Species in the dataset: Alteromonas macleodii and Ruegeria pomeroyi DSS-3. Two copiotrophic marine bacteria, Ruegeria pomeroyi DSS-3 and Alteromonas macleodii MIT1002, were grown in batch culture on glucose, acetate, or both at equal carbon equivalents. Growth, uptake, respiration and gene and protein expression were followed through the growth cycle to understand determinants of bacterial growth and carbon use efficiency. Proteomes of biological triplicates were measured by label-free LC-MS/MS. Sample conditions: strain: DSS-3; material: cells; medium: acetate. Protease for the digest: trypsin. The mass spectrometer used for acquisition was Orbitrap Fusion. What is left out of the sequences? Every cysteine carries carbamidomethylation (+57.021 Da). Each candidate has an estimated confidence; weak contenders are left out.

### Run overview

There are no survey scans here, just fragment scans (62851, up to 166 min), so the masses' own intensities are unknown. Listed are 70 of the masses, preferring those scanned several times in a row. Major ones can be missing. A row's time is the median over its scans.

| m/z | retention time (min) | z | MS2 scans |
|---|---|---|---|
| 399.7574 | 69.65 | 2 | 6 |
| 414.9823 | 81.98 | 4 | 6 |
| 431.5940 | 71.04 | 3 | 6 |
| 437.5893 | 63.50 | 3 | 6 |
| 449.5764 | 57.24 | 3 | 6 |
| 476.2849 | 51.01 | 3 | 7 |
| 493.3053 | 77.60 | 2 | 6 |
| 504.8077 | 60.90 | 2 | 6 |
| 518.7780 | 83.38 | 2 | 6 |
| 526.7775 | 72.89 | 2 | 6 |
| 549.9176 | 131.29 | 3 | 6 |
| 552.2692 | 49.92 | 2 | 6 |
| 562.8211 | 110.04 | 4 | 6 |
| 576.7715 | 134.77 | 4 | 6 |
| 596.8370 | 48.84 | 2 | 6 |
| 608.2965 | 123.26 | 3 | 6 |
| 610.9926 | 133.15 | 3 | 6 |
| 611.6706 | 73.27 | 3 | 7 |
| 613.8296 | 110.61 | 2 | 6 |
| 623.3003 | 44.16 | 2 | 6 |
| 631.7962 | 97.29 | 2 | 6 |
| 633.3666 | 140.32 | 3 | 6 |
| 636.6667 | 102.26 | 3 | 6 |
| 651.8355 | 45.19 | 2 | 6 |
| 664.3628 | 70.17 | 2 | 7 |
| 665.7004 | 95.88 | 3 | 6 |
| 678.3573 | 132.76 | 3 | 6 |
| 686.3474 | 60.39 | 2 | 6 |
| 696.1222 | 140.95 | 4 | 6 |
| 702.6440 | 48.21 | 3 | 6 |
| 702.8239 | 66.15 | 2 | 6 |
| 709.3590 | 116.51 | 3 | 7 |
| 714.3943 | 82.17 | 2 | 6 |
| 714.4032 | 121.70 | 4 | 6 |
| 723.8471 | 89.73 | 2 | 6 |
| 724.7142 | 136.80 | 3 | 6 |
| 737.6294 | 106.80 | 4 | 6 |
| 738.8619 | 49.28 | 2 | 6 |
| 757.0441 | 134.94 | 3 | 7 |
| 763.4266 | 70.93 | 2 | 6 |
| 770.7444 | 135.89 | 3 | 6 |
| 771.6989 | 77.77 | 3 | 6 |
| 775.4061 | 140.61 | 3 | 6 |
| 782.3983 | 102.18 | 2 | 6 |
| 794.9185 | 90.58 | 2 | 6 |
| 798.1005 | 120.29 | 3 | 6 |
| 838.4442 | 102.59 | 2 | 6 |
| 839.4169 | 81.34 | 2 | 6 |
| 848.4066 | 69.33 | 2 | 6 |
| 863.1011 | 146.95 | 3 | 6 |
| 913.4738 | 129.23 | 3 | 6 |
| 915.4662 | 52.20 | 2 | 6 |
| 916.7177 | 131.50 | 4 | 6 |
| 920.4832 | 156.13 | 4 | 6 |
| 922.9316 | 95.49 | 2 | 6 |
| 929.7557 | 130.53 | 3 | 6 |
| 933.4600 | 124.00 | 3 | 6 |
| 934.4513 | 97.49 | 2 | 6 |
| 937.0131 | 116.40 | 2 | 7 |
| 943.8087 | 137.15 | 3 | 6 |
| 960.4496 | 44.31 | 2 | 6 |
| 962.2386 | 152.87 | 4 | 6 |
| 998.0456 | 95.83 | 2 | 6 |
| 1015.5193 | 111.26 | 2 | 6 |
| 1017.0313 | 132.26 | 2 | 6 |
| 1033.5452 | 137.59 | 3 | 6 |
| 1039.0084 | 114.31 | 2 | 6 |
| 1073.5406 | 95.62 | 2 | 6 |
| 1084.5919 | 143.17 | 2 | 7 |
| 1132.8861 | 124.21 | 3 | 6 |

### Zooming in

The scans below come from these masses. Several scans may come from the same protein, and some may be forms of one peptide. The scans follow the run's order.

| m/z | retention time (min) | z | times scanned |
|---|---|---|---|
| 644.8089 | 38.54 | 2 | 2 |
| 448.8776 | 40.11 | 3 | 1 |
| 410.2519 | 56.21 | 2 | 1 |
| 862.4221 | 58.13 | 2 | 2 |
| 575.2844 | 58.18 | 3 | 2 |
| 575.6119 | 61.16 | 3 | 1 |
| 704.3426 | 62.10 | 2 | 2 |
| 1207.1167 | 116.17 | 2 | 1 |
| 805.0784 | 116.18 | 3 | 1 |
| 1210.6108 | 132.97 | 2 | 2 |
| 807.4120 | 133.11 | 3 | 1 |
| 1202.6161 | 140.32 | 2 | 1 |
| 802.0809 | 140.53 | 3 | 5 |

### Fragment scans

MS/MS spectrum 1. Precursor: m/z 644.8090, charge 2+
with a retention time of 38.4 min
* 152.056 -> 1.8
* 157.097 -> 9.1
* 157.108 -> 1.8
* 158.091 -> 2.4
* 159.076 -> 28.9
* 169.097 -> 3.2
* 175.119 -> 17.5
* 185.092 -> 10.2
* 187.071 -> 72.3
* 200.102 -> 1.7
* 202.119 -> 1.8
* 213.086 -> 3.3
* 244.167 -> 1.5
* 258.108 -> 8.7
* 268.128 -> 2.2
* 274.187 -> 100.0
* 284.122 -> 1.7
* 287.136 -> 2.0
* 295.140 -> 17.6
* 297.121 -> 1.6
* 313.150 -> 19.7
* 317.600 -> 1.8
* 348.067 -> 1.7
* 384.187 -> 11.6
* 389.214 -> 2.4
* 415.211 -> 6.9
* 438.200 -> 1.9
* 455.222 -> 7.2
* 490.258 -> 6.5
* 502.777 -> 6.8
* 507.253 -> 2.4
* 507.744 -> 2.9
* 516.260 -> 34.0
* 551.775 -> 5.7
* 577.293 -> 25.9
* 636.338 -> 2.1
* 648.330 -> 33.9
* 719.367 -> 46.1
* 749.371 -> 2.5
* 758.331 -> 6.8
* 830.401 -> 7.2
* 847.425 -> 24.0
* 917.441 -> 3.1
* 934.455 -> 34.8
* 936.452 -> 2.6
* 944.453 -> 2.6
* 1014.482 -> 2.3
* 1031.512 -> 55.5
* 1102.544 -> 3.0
Annotation: {"175.119": "y1", "274.187": "y2", "389.214": "y3", "490.258": "y4", "577.293": "y5", "648.330": "y6", "719.367": "y7", "847.425": "y8", "934.455": "y9", "1031.512": "y10", "516.260": "y10^2", "1102.544": "y11", "551.775": "y11^2", "187.071": "b2", "258.108": "b3", "157.108": "y1-H2O", "158.091": "y1-NH3", "830.401": "y8-NH3", "415.211": "y8-H2O^2", "1014.482": "y10-NH3", "507.253": "y10-H2O^2", "507.744": "y10-NH3^2", "159.076": "a2", "157.097": "int PS-CO", "169.097": "int AP", "185.092": "int PS", "200.102": "int QA", "287.136": "int SQA", "295.140": "int PSQ-H2O", "313.150": "int PSQ", "384.187": "int APSQ", "455.222": "int PSQAA"}
Top candidate: DAAPSQAASTDVR, probability 99%
From: Iron-sulfur-binding protein, RdxA/RdxB/FixG family (SPO3522, Q5LMP1)

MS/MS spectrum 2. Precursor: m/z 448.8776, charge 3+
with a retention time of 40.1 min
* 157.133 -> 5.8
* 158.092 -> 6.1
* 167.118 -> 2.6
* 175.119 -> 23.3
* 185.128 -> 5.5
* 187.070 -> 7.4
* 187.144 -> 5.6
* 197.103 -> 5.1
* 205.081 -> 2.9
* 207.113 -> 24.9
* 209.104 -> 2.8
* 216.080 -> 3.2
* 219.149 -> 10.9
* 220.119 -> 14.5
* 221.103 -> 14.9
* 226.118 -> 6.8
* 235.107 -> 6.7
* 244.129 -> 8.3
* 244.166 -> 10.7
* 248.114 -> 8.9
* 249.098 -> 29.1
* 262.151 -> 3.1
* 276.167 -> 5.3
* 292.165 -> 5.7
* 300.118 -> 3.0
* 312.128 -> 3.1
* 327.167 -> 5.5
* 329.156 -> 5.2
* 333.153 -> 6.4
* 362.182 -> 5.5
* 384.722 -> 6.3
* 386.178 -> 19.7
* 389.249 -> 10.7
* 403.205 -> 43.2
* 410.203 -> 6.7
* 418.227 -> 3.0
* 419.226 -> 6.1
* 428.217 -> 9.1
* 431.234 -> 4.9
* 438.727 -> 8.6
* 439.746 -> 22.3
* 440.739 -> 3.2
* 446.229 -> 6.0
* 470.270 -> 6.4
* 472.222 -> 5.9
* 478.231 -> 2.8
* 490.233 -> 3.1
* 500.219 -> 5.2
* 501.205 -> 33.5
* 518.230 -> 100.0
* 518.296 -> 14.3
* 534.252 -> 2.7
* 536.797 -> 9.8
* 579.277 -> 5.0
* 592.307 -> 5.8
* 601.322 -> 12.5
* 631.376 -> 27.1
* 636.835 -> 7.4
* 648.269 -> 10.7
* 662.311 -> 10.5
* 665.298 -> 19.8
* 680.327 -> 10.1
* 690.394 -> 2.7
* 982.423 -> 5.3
Annotation: {"403.205": "y4", "518.230": "y5", "665.298": "y6", "333.153": "y6^2", "982.423": "y9", "235.107": "b2", "478.231": "b4", "579.277": "b5", "680.327": "b6", "500.219": "b9^2", "329.156": "y3-NH3", "386.178": "y4-NH3", "501.205": "y5-NH3", "648.269": "y6-NH3", "662.311": "b6-H2O", "207.113": "a2", "244.129": "int KD", "292.165": "int YK"}
Top candidate: AYKDTTFN[+0.9840]GRGN, probability 99%
From: Iron-sulfur-binding protein, RdxA/RdxB/FixG family (SPO3522, Q5LMP1)

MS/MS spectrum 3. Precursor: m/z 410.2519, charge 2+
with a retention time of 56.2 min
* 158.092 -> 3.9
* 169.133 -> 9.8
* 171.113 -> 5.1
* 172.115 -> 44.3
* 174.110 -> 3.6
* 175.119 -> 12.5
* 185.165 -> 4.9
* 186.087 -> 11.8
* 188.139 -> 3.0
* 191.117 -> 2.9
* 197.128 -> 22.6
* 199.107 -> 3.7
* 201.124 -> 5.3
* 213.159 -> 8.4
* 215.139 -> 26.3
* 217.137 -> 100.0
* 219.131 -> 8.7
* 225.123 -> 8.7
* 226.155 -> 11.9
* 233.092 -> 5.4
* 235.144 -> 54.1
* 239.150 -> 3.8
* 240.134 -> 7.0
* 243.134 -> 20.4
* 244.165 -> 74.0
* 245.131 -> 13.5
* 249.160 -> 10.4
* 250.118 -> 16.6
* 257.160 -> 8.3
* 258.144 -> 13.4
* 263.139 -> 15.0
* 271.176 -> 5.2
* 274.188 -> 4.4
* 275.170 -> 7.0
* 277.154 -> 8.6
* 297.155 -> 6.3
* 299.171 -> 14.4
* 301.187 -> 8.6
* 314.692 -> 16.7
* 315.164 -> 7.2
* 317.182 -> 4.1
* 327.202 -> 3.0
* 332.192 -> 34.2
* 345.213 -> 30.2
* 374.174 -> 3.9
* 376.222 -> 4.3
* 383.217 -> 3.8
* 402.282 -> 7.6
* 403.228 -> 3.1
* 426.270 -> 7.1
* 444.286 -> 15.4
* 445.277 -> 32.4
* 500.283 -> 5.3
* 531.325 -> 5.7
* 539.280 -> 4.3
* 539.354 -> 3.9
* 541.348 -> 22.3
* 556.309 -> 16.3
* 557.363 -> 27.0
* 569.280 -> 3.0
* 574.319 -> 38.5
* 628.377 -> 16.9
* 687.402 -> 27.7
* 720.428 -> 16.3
Annotation: {"244.165": "y2", "345.213": "y3", "444.286": "y4", "557.363": "y5", "720.428": "y6", "263.139": "b2", "376.222": "b3", "226.155": "y2-H2O", "327.202": "y3-H2O", "426.270": "y4-H2O", "539.354": "y5-H2O", "245.131": "b2-H2O", "235.144": "a2"}
Top candidate: VYIVTPK, probability 99%
From: Iron-sulfur-binding protein, RdxA/RdxB/FixG family (SPO3522, Q5LMP1)
Probable second peptide in the scan: MLELGQK (2+), giving y2 275.170, y3 332.192, b3 374.174, y4 445.277, y5 574.319, y6 687.402

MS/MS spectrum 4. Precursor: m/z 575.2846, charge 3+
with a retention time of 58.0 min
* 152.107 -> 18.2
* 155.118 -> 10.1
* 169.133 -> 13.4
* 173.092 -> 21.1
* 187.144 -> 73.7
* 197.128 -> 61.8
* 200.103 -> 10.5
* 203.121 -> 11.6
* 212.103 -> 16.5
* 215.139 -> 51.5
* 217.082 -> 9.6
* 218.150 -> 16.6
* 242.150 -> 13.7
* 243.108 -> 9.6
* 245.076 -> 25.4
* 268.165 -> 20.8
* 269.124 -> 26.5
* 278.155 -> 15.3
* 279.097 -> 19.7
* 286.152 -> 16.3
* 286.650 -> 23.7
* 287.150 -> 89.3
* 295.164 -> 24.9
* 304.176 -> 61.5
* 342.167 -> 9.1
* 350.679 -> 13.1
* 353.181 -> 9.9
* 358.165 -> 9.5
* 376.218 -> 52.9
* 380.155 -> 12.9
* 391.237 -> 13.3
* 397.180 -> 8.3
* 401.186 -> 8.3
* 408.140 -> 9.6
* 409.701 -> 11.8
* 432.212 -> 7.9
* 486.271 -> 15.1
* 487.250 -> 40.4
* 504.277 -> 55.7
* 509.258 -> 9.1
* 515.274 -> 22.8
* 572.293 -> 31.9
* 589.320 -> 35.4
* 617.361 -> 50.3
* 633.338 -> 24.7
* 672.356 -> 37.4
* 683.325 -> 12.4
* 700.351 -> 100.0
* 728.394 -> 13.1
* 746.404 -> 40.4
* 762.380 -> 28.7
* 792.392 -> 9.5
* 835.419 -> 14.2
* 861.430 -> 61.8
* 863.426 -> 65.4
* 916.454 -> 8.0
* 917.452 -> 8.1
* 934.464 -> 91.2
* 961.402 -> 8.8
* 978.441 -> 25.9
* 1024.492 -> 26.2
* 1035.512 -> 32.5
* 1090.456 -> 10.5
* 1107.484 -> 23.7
Annotation: {"218.150": "y2", "376.218": "y4", "504.277": "y5", "617.361": "y6", "746.404": "y7", "861.430": "y8", "1024.492": "y9", "304.176": "b2", "515.274": "b4", "572.293": "b5", "286.650": "b5^2", "700.351": "b6", "350.679": "b6^2", "432.212": "b7^2", "978.441": "b8", "1107.484": "b9", "486.271": "y5-H2O", "487.250": "y5-NH3", "728.394": "y7-H2O", "287.150": "b2-NH3", "683.325": "b6-NH3", "342.167": "b6-NH3^2", "1090.456": "b9-NH3", "672.356": "a6", "200.103": "int QA", "212.103": "int PN", "217.082": "int DE-CO", "242.150": "int IQ", "245.076": "int DE", "269.124": "int PNG", "279.097": "int YD", "397.180": "int PNGQ", "408.140": "int YDE"}
Top candidate: FRPNGQYDEIQASAK, probability 99%
From: NADH ubiquinone oxidoreductase, putative (SPO3772, Q5LLZ2)

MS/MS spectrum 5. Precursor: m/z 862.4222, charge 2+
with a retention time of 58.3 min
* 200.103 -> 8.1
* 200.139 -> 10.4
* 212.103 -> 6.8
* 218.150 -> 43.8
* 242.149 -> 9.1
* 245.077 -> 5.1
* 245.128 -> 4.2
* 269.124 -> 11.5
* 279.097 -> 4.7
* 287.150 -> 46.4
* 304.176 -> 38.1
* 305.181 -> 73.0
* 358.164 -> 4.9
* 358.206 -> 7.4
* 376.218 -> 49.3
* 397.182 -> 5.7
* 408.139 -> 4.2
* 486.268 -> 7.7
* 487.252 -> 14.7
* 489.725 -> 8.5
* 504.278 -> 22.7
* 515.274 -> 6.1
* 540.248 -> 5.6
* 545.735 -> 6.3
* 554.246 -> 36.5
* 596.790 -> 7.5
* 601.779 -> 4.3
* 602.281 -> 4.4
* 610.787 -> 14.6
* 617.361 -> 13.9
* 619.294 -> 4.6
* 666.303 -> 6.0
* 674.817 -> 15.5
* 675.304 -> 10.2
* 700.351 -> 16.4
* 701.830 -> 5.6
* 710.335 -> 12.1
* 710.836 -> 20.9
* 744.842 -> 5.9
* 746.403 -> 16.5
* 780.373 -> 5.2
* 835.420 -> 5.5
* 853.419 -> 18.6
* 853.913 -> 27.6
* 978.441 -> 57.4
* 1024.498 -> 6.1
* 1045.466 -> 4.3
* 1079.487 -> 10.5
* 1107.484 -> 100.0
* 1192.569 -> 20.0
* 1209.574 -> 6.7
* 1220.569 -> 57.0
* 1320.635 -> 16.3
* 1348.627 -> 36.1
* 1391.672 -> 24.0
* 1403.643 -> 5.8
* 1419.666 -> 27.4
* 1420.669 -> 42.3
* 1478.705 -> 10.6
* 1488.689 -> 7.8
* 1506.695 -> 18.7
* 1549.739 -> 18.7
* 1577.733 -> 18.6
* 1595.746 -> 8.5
The same neutral mass as scan 4, in a different charge state and at about the same time. Recurring here: scan 4's b8, b9, y2, y4, y5, y6, y7 and y9.
Annotation: {"218.150": "y2", "305.181": "y3", "376.218": "y4", "504.278": "y5", "617.361": "y6", "746.403": "y7", "1024.498": "y9", "1209.574": "y11", "1420.669": "y13", "710.836": "y13^2", "304.176": "b2", "515.274": "b4", "700.351": "b6", "978.441": "b8", "489.725": "b8^2", "1107.484": "b9", "554.246": "b9^2", "1220.569": "b10", "610.787": "b10^2", "1348.627": "b11", "674.817": "b11^2", "1419.666": "b12", "710.335": "b12^2", "1506.695": "b13", "1577.733": "b14", "200.139": "y2-H2O", "358.206": "y4-H2O", "486.268": "y5-H2O", "487.252": "y5-NH3", "1403.643": "y13-NH3", "287.150": "b2-NH3", "545.735": "b9-NH3^2", "601.779": "b10-H2O^2", "602.281": "b10-NH3^2", "666.303": "b11-NH3^2", "1488.689": "b13-H2O", "744.842": "b13-H2O^2", "1079.487": "a9", "1192.569": "a10", "1320.635": "a11", "1391.672": "a12", "1478.705": "a13", "1549.739": "a14", "853.419": "precursor-H2O^2", "853.913": "precursor-NH3^2", "200.103": "int QA", "212.103": "int PN", "242.149": "int IQ", "245.077": "int DE", "269.124": "int PNG", "279.097": "int YD", "358.164": "int DEI", "397.182": "int PNGQ", "408.139": "int YDE"}
Top candidate: FRPNGQYDEIQASAK, probability 99%
From: NADH ubiquinone oxidoreductase, putative (SPO3772, Q5LLZ2)

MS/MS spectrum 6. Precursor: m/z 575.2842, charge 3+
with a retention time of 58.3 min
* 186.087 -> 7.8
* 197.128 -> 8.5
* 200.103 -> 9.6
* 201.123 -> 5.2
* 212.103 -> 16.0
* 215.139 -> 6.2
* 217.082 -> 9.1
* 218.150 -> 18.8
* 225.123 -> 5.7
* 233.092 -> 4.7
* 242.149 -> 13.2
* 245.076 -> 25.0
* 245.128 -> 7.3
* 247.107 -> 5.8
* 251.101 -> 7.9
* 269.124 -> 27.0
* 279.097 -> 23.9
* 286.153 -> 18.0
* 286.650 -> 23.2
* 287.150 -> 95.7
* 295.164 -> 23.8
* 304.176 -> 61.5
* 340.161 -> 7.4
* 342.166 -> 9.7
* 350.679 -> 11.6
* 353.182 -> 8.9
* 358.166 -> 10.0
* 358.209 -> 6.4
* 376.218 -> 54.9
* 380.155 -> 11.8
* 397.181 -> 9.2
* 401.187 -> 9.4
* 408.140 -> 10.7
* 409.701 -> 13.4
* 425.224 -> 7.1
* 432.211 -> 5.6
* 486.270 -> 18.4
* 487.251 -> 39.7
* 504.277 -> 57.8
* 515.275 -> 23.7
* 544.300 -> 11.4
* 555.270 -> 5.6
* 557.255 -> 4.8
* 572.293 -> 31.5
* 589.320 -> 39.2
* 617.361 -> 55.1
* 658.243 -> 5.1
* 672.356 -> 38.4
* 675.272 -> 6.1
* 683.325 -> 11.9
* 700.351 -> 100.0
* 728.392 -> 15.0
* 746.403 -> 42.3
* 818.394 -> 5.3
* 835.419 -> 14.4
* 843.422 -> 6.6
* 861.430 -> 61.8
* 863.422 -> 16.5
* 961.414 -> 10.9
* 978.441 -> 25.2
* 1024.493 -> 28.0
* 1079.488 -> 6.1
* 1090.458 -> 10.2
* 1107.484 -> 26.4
Same neutral mass as scan 5, at another charge and at about the same time. The peaks in common include scan 5's b8, b9, y2, y4, y5, y6, y7 and y9.
Annotation: {"218.150": "y2", "376.218": "y4", "504.277": "y5", "617.361": "y6", "746.403": "y7", "861.430": "y8", "1024.493": "y9", "304.176": "b2", "515.275": "b4", "572.293": "b5", "286.650": "b5^2", "700.351": "b6", "350.679": "b6^2", "863.422": "b7", "432.211": "b7^2", "978.441": "b8", "1107.484": "b9", "201.123": "y2-NH3", "358.209": "y4-H2O", "486.270": "y5-H2O", "487.251": "y5-NH3", "728.392": "y7-H2O", "843.422": "y8-H2O", "287.150": "b2-NH3", "555.270": "b5-NH3", "683.325": "b6-NH3", "342.166": "b6-NH3^2", "961.414": "b8-NH3", "1090.458": "b9-NH3", "544.300": "a5", "672.356": "a6", "835.419": "a7", "1079.488": "a9", "186.087": "int GQ", "200.103": "int QA", "212.103": "int PN", "217.082": "int DE-CO", "242.149": "int IQ", "245.076": "int DE", "251.101": "int YD-CO", "269.124": "int PNG", "279.097": "int YD", "397.181": "int PNGQ", "408.140": "int YDE", "425.224": "int RPNG", "675.272": "int PNGQYD"}
Top candidate: FRPNGQYDEIQASAK, probability 99%
From: NADH ubiquinone oxidoreductase, putative (SPO3772, Q5LLZ2)

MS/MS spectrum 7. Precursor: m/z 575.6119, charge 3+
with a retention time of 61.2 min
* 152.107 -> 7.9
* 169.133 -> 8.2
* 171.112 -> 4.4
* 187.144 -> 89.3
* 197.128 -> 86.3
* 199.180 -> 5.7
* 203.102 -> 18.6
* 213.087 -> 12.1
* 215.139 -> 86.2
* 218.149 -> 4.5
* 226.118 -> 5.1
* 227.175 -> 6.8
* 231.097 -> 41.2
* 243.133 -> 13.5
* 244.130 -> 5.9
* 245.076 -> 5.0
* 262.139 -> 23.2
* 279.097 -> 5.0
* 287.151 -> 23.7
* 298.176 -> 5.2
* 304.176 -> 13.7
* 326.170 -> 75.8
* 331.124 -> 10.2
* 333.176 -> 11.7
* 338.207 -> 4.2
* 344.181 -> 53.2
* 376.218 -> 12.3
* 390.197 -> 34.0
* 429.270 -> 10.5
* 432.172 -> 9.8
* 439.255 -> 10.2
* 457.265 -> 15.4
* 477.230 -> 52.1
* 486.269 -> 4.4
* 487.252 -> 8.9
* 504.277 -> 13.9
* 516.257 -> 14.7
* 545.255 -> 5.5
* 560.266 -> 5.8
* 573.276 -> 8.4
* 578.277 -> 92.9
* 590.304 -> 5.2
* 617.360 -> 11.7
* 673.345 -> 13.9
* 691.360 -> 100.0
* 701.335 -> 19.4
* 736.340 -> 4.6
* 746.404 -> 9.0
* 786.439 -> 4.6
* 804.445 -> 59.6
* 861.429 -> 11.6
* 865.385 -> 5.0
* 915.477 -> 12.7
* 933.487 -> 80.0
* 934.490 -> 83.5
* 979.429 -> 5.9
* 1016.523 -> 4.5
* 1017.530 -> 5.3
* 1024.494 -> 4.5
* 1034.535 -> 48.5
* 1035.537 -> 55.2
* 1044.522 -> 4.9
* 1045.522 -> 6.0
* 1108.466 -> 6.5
Relative to scan 4, the neutral mass is about 0.98 Da heavier. Recurring here: scan 4's b2, y2, y4, y5, y6, y7, y8 and y9. Shifted by that mass: scan 4's b4 to 516.257, b5 to 573.276, b6 to 701.335, b8 to 979.429, b9 to 1108.466.
Annotation: {"218.149": "y2", "376.218": "y4", "504.277": "y5", "617.360": "y6", "746.404": "y7", "861.429": "y8", "1024.494": "y9", "304.176": "b2", "516.257": "b4", "573.276": "b5", "701.335": "b6", "979.429": "b8", "1108.466": "b9", "486.269": "y5-H2O", "487.252": "y5-NH3", "244.130": "y5-NH3^2", "287.151": "b2-NH3", "673.345": "a6"}
Top candidate: FRPN[+0.9840]GQYDEIQASAK, probability 90%
From: NADH ubiquinone oxidoreductase, putative (SPO3772, Q5LLZ2)

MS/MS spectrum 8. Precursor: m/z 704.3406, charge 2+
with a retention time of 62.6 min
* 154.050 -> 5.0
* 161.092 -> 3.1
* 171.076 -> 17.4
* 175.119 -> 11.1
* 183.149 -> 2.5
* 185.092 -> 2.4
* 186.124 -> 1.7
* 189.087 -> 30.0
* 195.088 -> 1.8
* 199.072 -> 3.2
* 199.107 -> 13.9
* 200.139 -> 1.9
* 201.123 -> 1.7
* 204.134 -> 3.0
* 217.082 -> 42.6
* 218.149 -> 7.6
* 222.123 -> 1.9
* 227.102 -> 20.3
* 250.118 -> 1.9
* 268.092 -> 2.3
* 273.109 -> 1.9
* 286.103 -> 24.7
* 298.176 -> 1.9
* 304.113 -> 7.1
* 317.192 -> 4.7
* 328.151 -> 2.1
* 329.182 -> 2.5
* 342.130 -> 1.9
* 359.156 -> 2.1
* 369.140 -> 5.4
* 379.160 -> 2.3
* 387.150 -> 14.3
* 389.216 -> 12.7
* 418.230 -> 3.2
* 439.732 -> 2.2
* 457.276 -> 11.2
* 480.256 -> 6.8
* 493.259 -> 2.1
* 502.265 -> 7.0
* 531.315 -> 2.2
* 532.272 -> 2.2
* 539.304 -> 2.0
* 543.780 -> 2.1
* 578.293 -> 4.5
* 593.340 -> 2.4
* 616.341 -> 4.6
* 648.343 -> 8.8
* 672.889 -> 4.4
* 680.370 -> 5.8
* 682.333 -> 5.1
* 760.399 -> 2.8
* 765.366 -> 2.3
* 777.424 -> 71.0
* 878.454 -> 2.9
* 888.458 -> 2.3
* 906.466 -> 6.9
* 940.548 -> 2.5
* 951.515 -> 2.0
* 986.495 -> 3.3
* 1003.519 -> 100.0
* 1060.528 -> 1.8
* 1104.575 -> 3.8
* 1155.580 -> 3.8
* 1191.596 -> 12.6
Annotation: {"175.119": "y1", "317.192": "y3", "480.256": "y4", "593.340": "y5", "680.370": "y6", "777.424": "y7", "389.216": "y7^2", "906.466": "y8", "1003.519": "y9", "502.265": "y9^2", "1104.575": "y10", "1191.596": "y11", "217.082": "b2", "304.113": "b3", "760.399": "y7-NH3", "888.458": "y8-H2O", "986.495": "y9-NH3", "493.259": "y9-H2O^2", "543.780": "y10-H2O^2", "199.072": "b2-H2O", "286.103": "b3-H2O", "387.150": "b4-H2O", "189.087": "a2", "185.092": "int PS", "199.107": "int TP", "201.123": "int SL", "227.102": "int PE", "298.176": "int PSL", "328.151": "int TPE", "532.272": "int PSLYA"}
Top candidate: SESTPEPSLYAAR, probability 99%
From: Iron-sulfur-binding protein, RdxA/RdxB/FixG family (SPO3522, Q5LMP1)
Probable second peptide in the scan: LPGHM[+15.9949]NVLLAEAK (2+), giving y2 218.149, y4 418.230, y5 531.315, b7 765.366, b8 878.454

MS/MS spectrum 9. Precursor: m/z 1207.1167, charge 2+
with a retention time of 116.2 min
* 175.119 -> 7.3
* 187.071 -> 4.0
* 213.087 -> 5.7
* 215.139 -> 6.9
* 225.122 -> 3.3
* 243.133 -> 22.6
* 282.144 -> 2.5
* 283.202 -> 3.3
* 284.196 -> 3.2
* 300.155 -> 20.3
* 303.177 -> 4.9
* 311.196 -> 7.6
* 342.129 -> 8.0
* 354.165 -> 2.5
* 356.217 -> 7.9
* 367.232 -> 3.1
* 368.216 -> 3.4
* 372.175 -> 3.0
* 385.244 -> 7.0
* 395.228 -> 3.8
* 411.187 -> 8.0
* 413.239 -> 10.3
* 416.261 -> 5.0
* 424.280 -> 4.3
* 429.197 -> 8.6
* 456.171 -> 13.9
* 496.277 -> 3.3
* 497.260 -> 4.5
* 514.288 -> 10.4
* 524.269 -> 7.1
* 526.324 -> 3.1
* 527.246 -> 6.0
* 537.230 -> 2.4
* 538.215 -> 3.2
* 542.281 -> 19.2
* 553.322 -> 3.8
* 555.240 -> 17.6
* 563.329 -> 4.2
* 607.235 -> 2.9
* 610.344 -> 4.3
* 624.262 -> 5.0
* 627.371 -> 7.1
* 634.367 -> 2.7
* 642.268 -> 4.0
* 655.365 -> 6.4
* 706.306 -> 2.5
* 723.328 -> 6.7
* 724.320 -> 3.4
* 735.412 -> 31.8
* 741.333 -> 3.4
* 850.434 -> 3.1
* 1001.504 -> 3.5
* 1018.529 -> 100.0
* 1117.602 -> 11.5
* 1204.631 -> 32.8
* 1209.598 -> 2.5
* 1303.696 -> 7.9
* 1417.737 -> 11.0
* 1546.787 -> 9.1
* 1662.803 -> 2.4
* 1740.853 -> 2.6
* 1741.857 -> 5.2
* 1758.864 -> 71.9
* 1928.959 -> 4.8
Annotation: {"175.119": "y1", "303.177": "y2", "416.261": "y3", "563.329": "y4", "634.367": "y5", "735.412": "y6", "850.434": "y7", "1018.529": "y9", "1117.602": "y10", "1204.631": "y11", "1303.696": "y12", "1417.737": "y13", "1546.787": "y14", "1758.864": "y16", "1928.959": "y18", "243.133": "b2", "356.217": "b3", "542.281": "b5", "655.365": "b6", "1209.598": "b11", "1001.504": "y9-NH3", "1740.853": "y16-H2O", "225.122": "b2-H2O", "524.269": "b5-H2O", "215.139": "a2", "514.288": "a5", "627.371": "a6", "187.071": "int EG", "213.087": "int PD", "282.144": "int LEG-H2O", "300.155": "int LEG", "342.129": "int PDE", "354.165": "int ELE-H2O", "372.175": "int ELE", "413.239": "int LEGL", "429.197": "int ELEG", "456.171": "int PDEN", "555.240": "int PDENV", "642.268": "int PDENVS", "1741.857": "y16-H2O M+1"}
Top candidate: IELEGLPDENVSVPADTAFLQR, probability 99%
From: Iron-sulfur-binding protein, RdxA/RdxB/FixG family (SPO3522, Q5LMP1)

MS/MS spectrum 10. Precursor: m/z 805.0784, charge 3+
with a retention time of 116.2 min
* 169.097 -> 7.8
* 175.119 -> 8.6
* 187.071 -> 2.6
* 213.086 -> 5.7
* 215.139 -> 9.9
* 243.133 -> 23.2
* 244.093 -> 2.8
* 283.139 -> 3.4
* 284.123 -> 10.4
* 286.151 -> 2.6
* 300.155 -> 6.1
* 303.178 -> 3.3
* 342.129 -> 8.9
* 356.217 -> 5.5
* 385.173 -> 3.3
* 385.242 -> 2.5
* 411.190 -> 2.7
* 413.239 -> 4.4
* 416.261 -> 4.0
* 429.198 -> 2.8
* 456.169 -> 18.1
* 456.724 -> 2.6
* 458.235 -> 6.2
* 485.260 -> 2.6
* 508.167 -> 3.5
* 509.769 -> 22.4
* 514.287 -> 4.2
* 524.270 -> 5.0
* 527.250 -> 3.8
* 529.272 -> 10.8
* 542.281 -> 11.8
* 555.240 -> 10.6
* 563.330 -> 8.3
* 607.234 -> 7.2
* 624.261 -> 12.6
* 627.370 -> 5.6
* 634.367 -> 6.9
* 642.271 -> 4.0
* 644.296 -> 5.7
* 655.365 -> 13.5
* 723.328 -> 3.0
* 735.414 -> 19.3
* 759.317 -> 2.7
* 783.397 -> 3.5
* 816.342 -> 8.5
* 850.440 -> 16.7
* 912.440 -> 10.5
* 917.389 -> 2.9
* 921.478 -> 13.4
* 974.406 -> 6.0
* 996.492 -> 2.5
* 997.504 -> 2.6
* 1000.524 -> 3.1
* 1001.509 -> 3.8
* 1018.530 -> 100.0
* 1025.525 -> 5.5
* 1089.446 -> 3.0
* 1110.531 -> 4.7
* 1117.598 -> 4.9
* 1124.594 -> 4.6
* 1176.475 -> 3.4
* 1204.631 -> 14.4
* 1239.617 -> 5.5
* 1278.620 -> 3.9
Same neutral mass as scan 9, in a different charge state and at about the same time. Recurring here: that scan's y3, y4, y5, y6, y7, y9, y10 and y11.
Annotation: {"175.119": "y1", "303.178": "y2", "416.261": "y3", "563.330": "y4", "634.367": "y5", "735.414": "y6", "850.440": "y7", "921.478": "y8", "1018.530": "y9", "509.769": "y9^2", "1117.598": "y10", "1204.631": "y11", "243.133": "b2", "356.217": "b3", "485.260": "b4", "542.281": "b5", "655.365": "b6", "996.492": "b9", "1110.531": "b10", "286.151": "y2-NH3", "1000.524": "y9-H2O", "1001.509": "y9-NH3", "524.270": "b5-H2O", "1278.620": "b12-H2O", "215.139": "a2", "514.287": "a5", "627.370": "a6", "169.097": "int PA", "213.086": "int PD", "244.093": "int EN", "284.123": "int PAD", "300.155": "int LEG", "342.129": "int PDE", "385.173": "int PADT", "413.239": "int LEGL", "429.198": "int ELEG", "456.169": "int PDEN", "555.240": "int PDENV", "642.271": "int PDENVS", "997.504": "b9 M+1"}
Top candidate: IELEGLPDENVSVPADTAFLQR, probability 99%
From: Iron-sulfur-binding protein, RdxA/RdxB/FixG family (SPO3522, Q5LMP1)
Probable second peptide in the scan: GERPTLEEIVDKIGPFTSASDGTGDDAGPER (4+), giving b2 187.071, y4 458.235, y5 529.272, y6 644.296, b7 783.397, y8 816.342, b8 912.440, y9 917.389, b9 1025.525, y11 1089.446, b10 1124.594, y12 1176.475, b11 1239.617

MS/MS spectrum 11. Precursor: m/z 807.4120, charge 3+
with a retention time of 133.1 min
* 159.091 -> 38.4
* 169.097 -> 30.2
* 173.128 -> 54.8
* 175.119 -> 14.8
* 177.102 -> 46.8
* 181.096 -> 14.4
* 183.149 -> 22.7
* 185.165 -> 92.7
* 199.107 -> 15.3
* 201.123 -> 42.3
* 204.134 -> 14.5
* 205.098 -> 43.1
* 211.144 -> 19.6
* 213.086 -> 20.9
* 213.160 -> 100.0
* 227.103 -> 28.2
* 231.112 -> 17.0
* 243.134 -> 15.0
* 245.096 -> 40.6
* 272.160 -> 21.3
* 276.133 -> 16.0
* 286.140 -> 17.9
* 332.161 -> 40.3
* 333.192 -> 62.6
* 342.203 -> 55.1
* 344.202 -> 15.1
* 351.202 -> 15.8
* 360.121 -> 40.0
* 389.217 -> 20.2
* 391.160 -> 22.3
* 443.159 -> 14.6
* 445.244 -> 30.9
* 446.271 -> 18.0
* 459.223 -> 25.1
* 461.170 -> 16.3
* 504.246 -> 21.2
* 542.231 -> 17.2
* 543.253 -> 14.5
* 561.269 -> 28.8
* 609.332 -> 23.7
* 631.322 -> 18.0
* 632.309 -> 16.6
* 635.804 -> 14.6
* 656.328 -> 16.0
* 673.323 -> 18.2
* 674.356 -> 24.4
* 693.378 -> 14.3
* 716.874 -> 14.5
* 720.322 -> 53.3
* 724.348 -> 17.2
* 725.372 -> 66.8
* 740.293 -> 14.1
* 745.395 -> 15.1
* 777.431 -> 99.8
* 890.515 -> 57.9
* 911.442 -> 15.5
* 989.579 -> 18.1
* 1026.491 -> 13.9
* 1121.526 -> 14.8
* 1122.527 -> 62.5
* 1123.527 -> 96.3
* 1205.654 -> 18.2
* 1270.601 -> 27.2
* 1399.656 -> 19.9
Annotation: {"333.192": "y2", "446.271": "y3", "609.332": "y4", "777.431": "y6", "389.217": "y6^2", "890.515": "y7", "989.579": "y8", "1205.654": "y10", "725.372": "y12^2", "205.098": "b2", "276.133": "b3", "391.160": "b4", "504.246": "b5", "561.269": "b6", "674.356": "b7", "745.395": "b8", "693.378": "y12-CH4SO^2", "716.874": "y12-NH3^2", "543.253": "b6-H2O", "656.328": "b7-H2O", "177.102": "a2", "286.140": "int DLG", "332.161": "int PAY", "360.121": "int PM[+15.9949]D", "445.244": "int LPAY", "461.170": "int PM[+15.9949]DT", "631.322": "int PAYLW", "673.323": "int PM[+15.9949]DTVL", "159.091": "Imm-W"}
Top candidate: GFADLGIAPEPM[+15.9949]DTVLPAYLWK, probability 99%
From: NADH ubiquinone oxidoreductase, putative (SPO3772, Q5LLZ2)

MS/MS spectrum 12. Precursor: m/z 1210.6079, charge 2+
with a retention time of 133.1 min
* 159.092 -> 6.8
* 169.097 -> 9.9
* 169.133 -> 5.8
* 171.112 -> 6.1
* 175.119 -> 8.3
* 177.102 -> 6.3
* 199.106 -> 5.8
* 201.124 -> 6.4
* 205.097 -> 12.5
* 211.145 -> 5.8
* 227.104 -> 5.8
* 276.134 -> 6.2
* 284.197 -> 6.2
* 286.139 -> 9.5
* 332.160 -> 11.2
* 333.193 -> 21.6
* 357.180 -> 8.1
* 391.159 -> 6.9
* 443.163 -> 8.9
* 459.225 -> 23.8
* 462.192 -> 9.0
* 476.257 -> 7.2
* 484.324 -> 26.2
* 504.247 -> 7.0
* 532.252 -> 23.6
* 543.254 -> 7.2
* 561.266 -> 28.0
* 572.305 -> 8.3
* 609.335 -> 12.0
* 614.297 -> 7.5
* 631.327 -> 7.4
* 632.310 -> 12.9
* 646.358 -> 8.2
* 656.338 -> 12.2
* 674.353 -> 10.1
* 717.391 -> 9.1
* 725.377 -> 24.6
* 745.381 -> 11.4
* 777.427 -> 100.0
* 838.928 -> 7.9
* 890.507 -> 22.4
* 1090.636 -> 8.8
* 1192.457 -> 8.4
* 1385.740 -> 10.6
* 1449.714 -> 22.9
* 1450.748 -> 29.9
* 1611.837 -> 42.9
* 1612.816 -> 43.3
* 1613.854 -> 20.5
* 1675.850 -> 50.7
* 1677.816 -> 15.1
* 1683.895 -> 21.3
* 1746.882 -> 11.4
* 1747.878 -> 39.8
The same neutral mass as scan 11, at another charge and at about the same time. Shared peaks include scan 11's b6, b7, b8, y2, y4, y6, y7 and y12^2.
Annotation: {"333.193": "y2", "609.335": "y4", "777.427": "y6", "890.507": "y7", "1090.636": "y9", "725.377": "y12^2", "1675.850": "y14", "1746.882": "y15", "205.097": "b2", "276.134": "b3", "391.159": "b4", "504.247": "b5", "561.266": "b6", "674.353": "b7", "745.381": "b8", "1385.740": "y12-CH4SO", "1611.837": "y14-CH4SO", "543.254": "b6-H2O", "656.338": "b7-H2O", "177.102": "a2", "646.358": "a7", "717.391": "a8", "169.097": "int AP", "171.112": "int LG", "199.106": "int PE-CO", "201.124": "int TV", "211.145": "int LP", "227.104": "int PE", "284.197": "int LGI", "286.139": "int DLG", "332.160": "int PAY", "357.180": "int ADLG", "631.327": "int PAYLW", "159.092": "Imm-W"}
Top candidate: GFADLGIAPEPM[+15.9949]DTVLPAYLWK, probability 99%
From: NADH ubiquinone oxidoreductase, putative (SPO3772, Q5LLZ2)

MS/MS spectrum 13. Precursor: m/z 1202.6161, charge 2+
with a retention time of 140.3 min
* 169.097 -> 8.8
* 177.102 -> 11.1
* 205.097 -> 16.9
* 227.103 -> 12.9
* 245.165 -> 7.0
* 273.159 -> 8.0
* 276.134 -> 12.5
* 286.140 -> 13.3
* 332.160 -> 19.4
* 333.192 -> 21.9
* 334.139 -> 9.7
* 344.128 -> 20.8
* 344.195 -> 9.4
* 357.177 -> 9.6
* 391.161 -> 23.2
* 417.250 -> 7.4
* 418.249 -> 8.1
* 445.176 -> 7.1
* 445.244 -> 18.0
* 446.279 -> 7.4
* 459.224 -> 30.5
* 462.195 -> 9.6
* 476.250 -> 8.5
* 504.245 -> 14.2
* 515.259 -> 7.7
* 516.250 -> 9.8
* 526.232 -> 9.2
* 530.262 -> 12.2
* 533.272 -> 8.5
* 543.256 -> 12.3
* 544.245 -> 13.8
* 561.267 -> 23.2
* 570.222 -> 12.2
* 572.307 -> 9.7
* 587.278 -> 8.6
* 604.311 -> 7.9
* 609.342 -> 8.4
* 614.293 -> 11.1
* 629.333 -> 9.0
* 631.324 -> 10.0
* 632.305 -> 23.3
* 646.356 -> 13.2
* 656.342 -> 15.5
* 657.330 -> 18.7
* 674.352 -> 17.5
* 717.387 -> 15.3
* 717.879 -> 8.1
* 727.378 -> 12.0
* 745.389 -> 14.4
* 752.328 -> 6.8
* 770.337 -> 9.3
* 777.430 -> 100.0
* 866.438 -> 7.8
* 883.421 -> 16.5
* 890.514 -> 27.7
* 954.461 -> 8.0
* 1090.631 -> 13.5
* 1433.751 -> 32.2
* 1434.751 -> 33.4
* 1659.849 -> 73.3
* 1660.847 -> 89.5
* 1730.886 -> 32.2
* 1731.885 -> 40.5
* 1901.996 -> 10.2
Relative to scan 12, this peptide measures about 15.98 Da lighter. Shared peaks include scan 12's b6, b7, b8, y2, y4, y6, y7 and y9. Moved by the same mass: that scan's y14 to 1659.849, y15 to 1730.886.
Annotation: {"333.192": "y2", "446.279": "y3", "609.342": "y4", "777.430": "y6", "890.514": "y7", "1090.631": "y9", "1433.751": "y12", "1659.849": "y14", "1730.886": "y15", "205.097": "b2", "276.134": "b3", "391.161": "b4", "504.245": "b5", "561.267": "b6", "674.352": "b7", "745.389": "b8", "543.256": "b6-H2O", "656.342": "b7-H2O", "727.378": "b8-H2O", "177.102": "a2", "476.250": "a5", "533.272": "a6", "646.356": "a7", "169.097": "int AP", "227.103": "int PE", "286.140": "int DLG", "332.160": "int PAY", "334.139": "int FAD", "344.128": "int PMD", "357.177": "int ADLG", "445.176": "int PMDT", "445.244": "int LPAY", "544.245": "int PMDTV", "570.222": "int PEPMD", "631.324": "int PAYLW", "657.330": "int PMDTVL", "1434.751": "y12 M+1", "1660.847": "y14 M+1", "1731.885": "y15 M+1"}
Top candidate: GFADLGIAPEPMDTVLPAYLWK, probability 99%
From: NADH ubiquinone oxidoreductase, putative (SPO3772, Q5LLZ2)

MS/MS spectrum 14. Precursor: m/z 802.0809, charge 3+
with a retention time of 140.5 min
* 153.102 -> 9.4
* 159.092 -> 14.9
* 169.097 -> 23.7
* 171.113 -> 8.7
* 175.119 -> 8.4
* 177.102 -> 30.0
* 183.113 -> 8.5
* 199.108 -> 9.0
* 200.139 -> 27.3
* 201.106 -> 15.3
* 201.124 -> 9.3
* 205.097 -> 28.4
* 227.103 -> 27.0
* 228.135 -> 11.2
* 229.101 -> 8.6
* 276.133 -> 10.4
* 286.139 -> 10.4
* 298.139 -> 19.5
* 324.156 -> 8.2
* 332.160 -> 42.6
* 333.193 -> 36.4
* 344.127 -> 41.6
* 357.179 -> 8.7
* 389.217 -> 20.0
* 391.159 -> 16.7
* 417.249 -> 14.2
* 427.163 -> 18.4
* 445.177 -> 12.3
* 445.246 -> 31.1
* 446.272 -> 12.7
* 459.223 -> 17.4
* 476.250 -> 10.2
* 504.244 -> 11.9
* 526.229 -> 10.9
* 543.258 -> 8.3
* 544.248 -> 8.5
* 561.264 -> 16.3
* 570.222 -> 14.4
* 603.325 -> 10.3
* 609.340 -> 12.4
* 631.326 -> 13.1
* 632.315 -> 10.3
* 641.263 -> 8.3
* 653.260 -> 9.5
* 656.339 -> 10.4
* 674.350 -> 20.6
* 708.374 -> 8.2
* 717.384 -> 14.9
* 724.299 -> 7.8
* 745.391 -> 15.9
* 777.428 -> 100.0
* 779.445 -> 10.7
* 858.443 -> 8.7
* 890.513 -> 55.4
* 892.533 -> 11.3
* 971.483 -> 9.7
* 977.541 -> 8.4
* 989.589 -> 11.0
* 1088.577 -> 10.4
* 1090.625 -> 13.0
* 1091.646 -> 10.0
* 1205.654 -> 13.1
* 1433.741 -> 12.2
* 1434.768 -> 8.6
The same neutral mass as scan 13, at another charge and at about the same time. Shared peaks include that scan's b8, y2, y3, y4, y6, y7, y9 and y12.
Annotation: {"333.193": "y2", "446.272": "y3", "609.340": "y4", "777.428": "y6", "389.217": "y6^2", "890.513": "y7", "989.589": "y8", "1090.625": "y9", "1205.654": "y10", "603.325": "y10^2", "1433.741": "y12", "717.384": "y12^2", "205.097": "b2", "276.133": "b3", "391.159": "b4", "504.244": "b5", "561.264": "b6", "674.350": "b7", "745.391": "b8", "971.483": "b10", "708.374": "y12-H2O^2", "543.258": "b6-H2O", "656.339": "b7-H2O", "177.102": "a2", "476.250": "a5", "169.097": "int AP", "171.113": "int LG", "183.113": "int TV-H2O", "199.108": "int PE-CO", "201.106": "int PM-CO", "201.124": "int TV", "227.103": "int PE", "229.101": "int PM", "286.139": "int DLG", "298.139": "int APE", "324.156": "int PEP", "332.160": "int PAY", "344.127": "int PMD", "357.179": "int ADLG", "445.177": "int PMDT", "445.246": "int LPAY", "570.222": "int PEPMD", "631.326": "int PAYLW", "159.092": "Imm-W"}
Top candidate: GFADLGIAPEPMDTVLPAYLWK, probability 99%
From: NADH ubiquinone oxidoreductase, putative (SPO3772, Q5LLZ2)

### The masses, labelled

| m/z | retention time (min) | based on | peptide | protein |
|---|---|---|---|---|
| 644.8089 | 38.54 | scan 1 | DAAPSQAASTDVR | Iron-sulfur-binding protein, RdxA/RdxB/FixG family (Q5LMP1) |
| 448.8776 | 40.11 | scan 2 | AYKDTTFN[+0.9840]GRGN | Iron-sulfur-binding protein, RdxA/RdxB/FixG family (Q5LMP1) |
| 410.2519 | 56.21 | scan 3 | VYIVTPK | Iron-sulfur-binding protein, RdxA/RdxB/FixG family (Q5LMP1) |
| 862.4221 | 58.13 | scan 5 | FRPNGQYDEIQASAK | NADH ubiquinone oxidoreductase, putative (Q5LLZ2) |
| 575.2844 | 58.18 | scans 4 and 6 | FRPNGQYDEIQASAK | NADH ubiquinone oxidoreductase, putative (Q5LLZ2) |
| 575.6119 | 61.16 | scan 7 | FRPN[+0.9840]GQYDEIQASAK | NADH ubiquinone oxidoreductase, putative (Q5LLZ2) |
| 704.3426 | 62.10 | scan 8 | SESTPEPSLYAAR | Iron-sulfur-binding protein, RdxA/RdxB/FixG family (Q5LMP1) |
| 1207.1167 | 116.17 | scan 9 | IELEGLPDENVSVPADTAFLQR | Iron-sulfur-binding protein, RdxA/RdxB/FixG family (Q5LMP1) |
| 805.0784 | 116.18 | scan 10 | IELEGLPDENVSVPADTAFLQR | Iron-sulfur-binding protein, RdxA/RdxB/FixG family (Q5LMP1) |
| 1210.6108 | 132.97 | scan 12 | GFADLGIAPEPM[+15.9949]DTVLPAYLWK | NADH ubiquinone oxidoreductase, putative (Q5LLZ2) |
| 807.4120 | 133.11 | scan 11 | GFADLGIAPEPM[+15.9949]DTVLPAYLWK | NADH ubiquinone oxidoreductase, putative (Q5LLZ2) |
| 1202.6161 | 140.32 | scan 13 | GFADLGIAPEPMDTVLPAYLWK | NADH ubiquinone oxidoreductase, putative (Q5LLZ2) |
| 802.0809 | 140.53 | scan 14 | GFADLGIAPEPMDTVLPAYLWK | NADH ubiquinone oxidoreductase, putative (Q5LLZ2) |

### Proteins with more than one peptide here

- Scans 1, 2, 3, 8, 9 and 10: 5 peptides of Iron-sulfur-binding protein, RdxA/RdxB/FixG family (SPO3522, Q5LMP1). These scans cover residues 2-14, 411-452 and 464-475 of its 475 residues.
- Scans 4, 5, 6, 7, 11, 12, 13 and 14: 2 peptides of NADH ubiquinone oxidoreductase, putative (SPO3772, Q5LLZ2). These scans cover residues 287-323 of its 327 residues.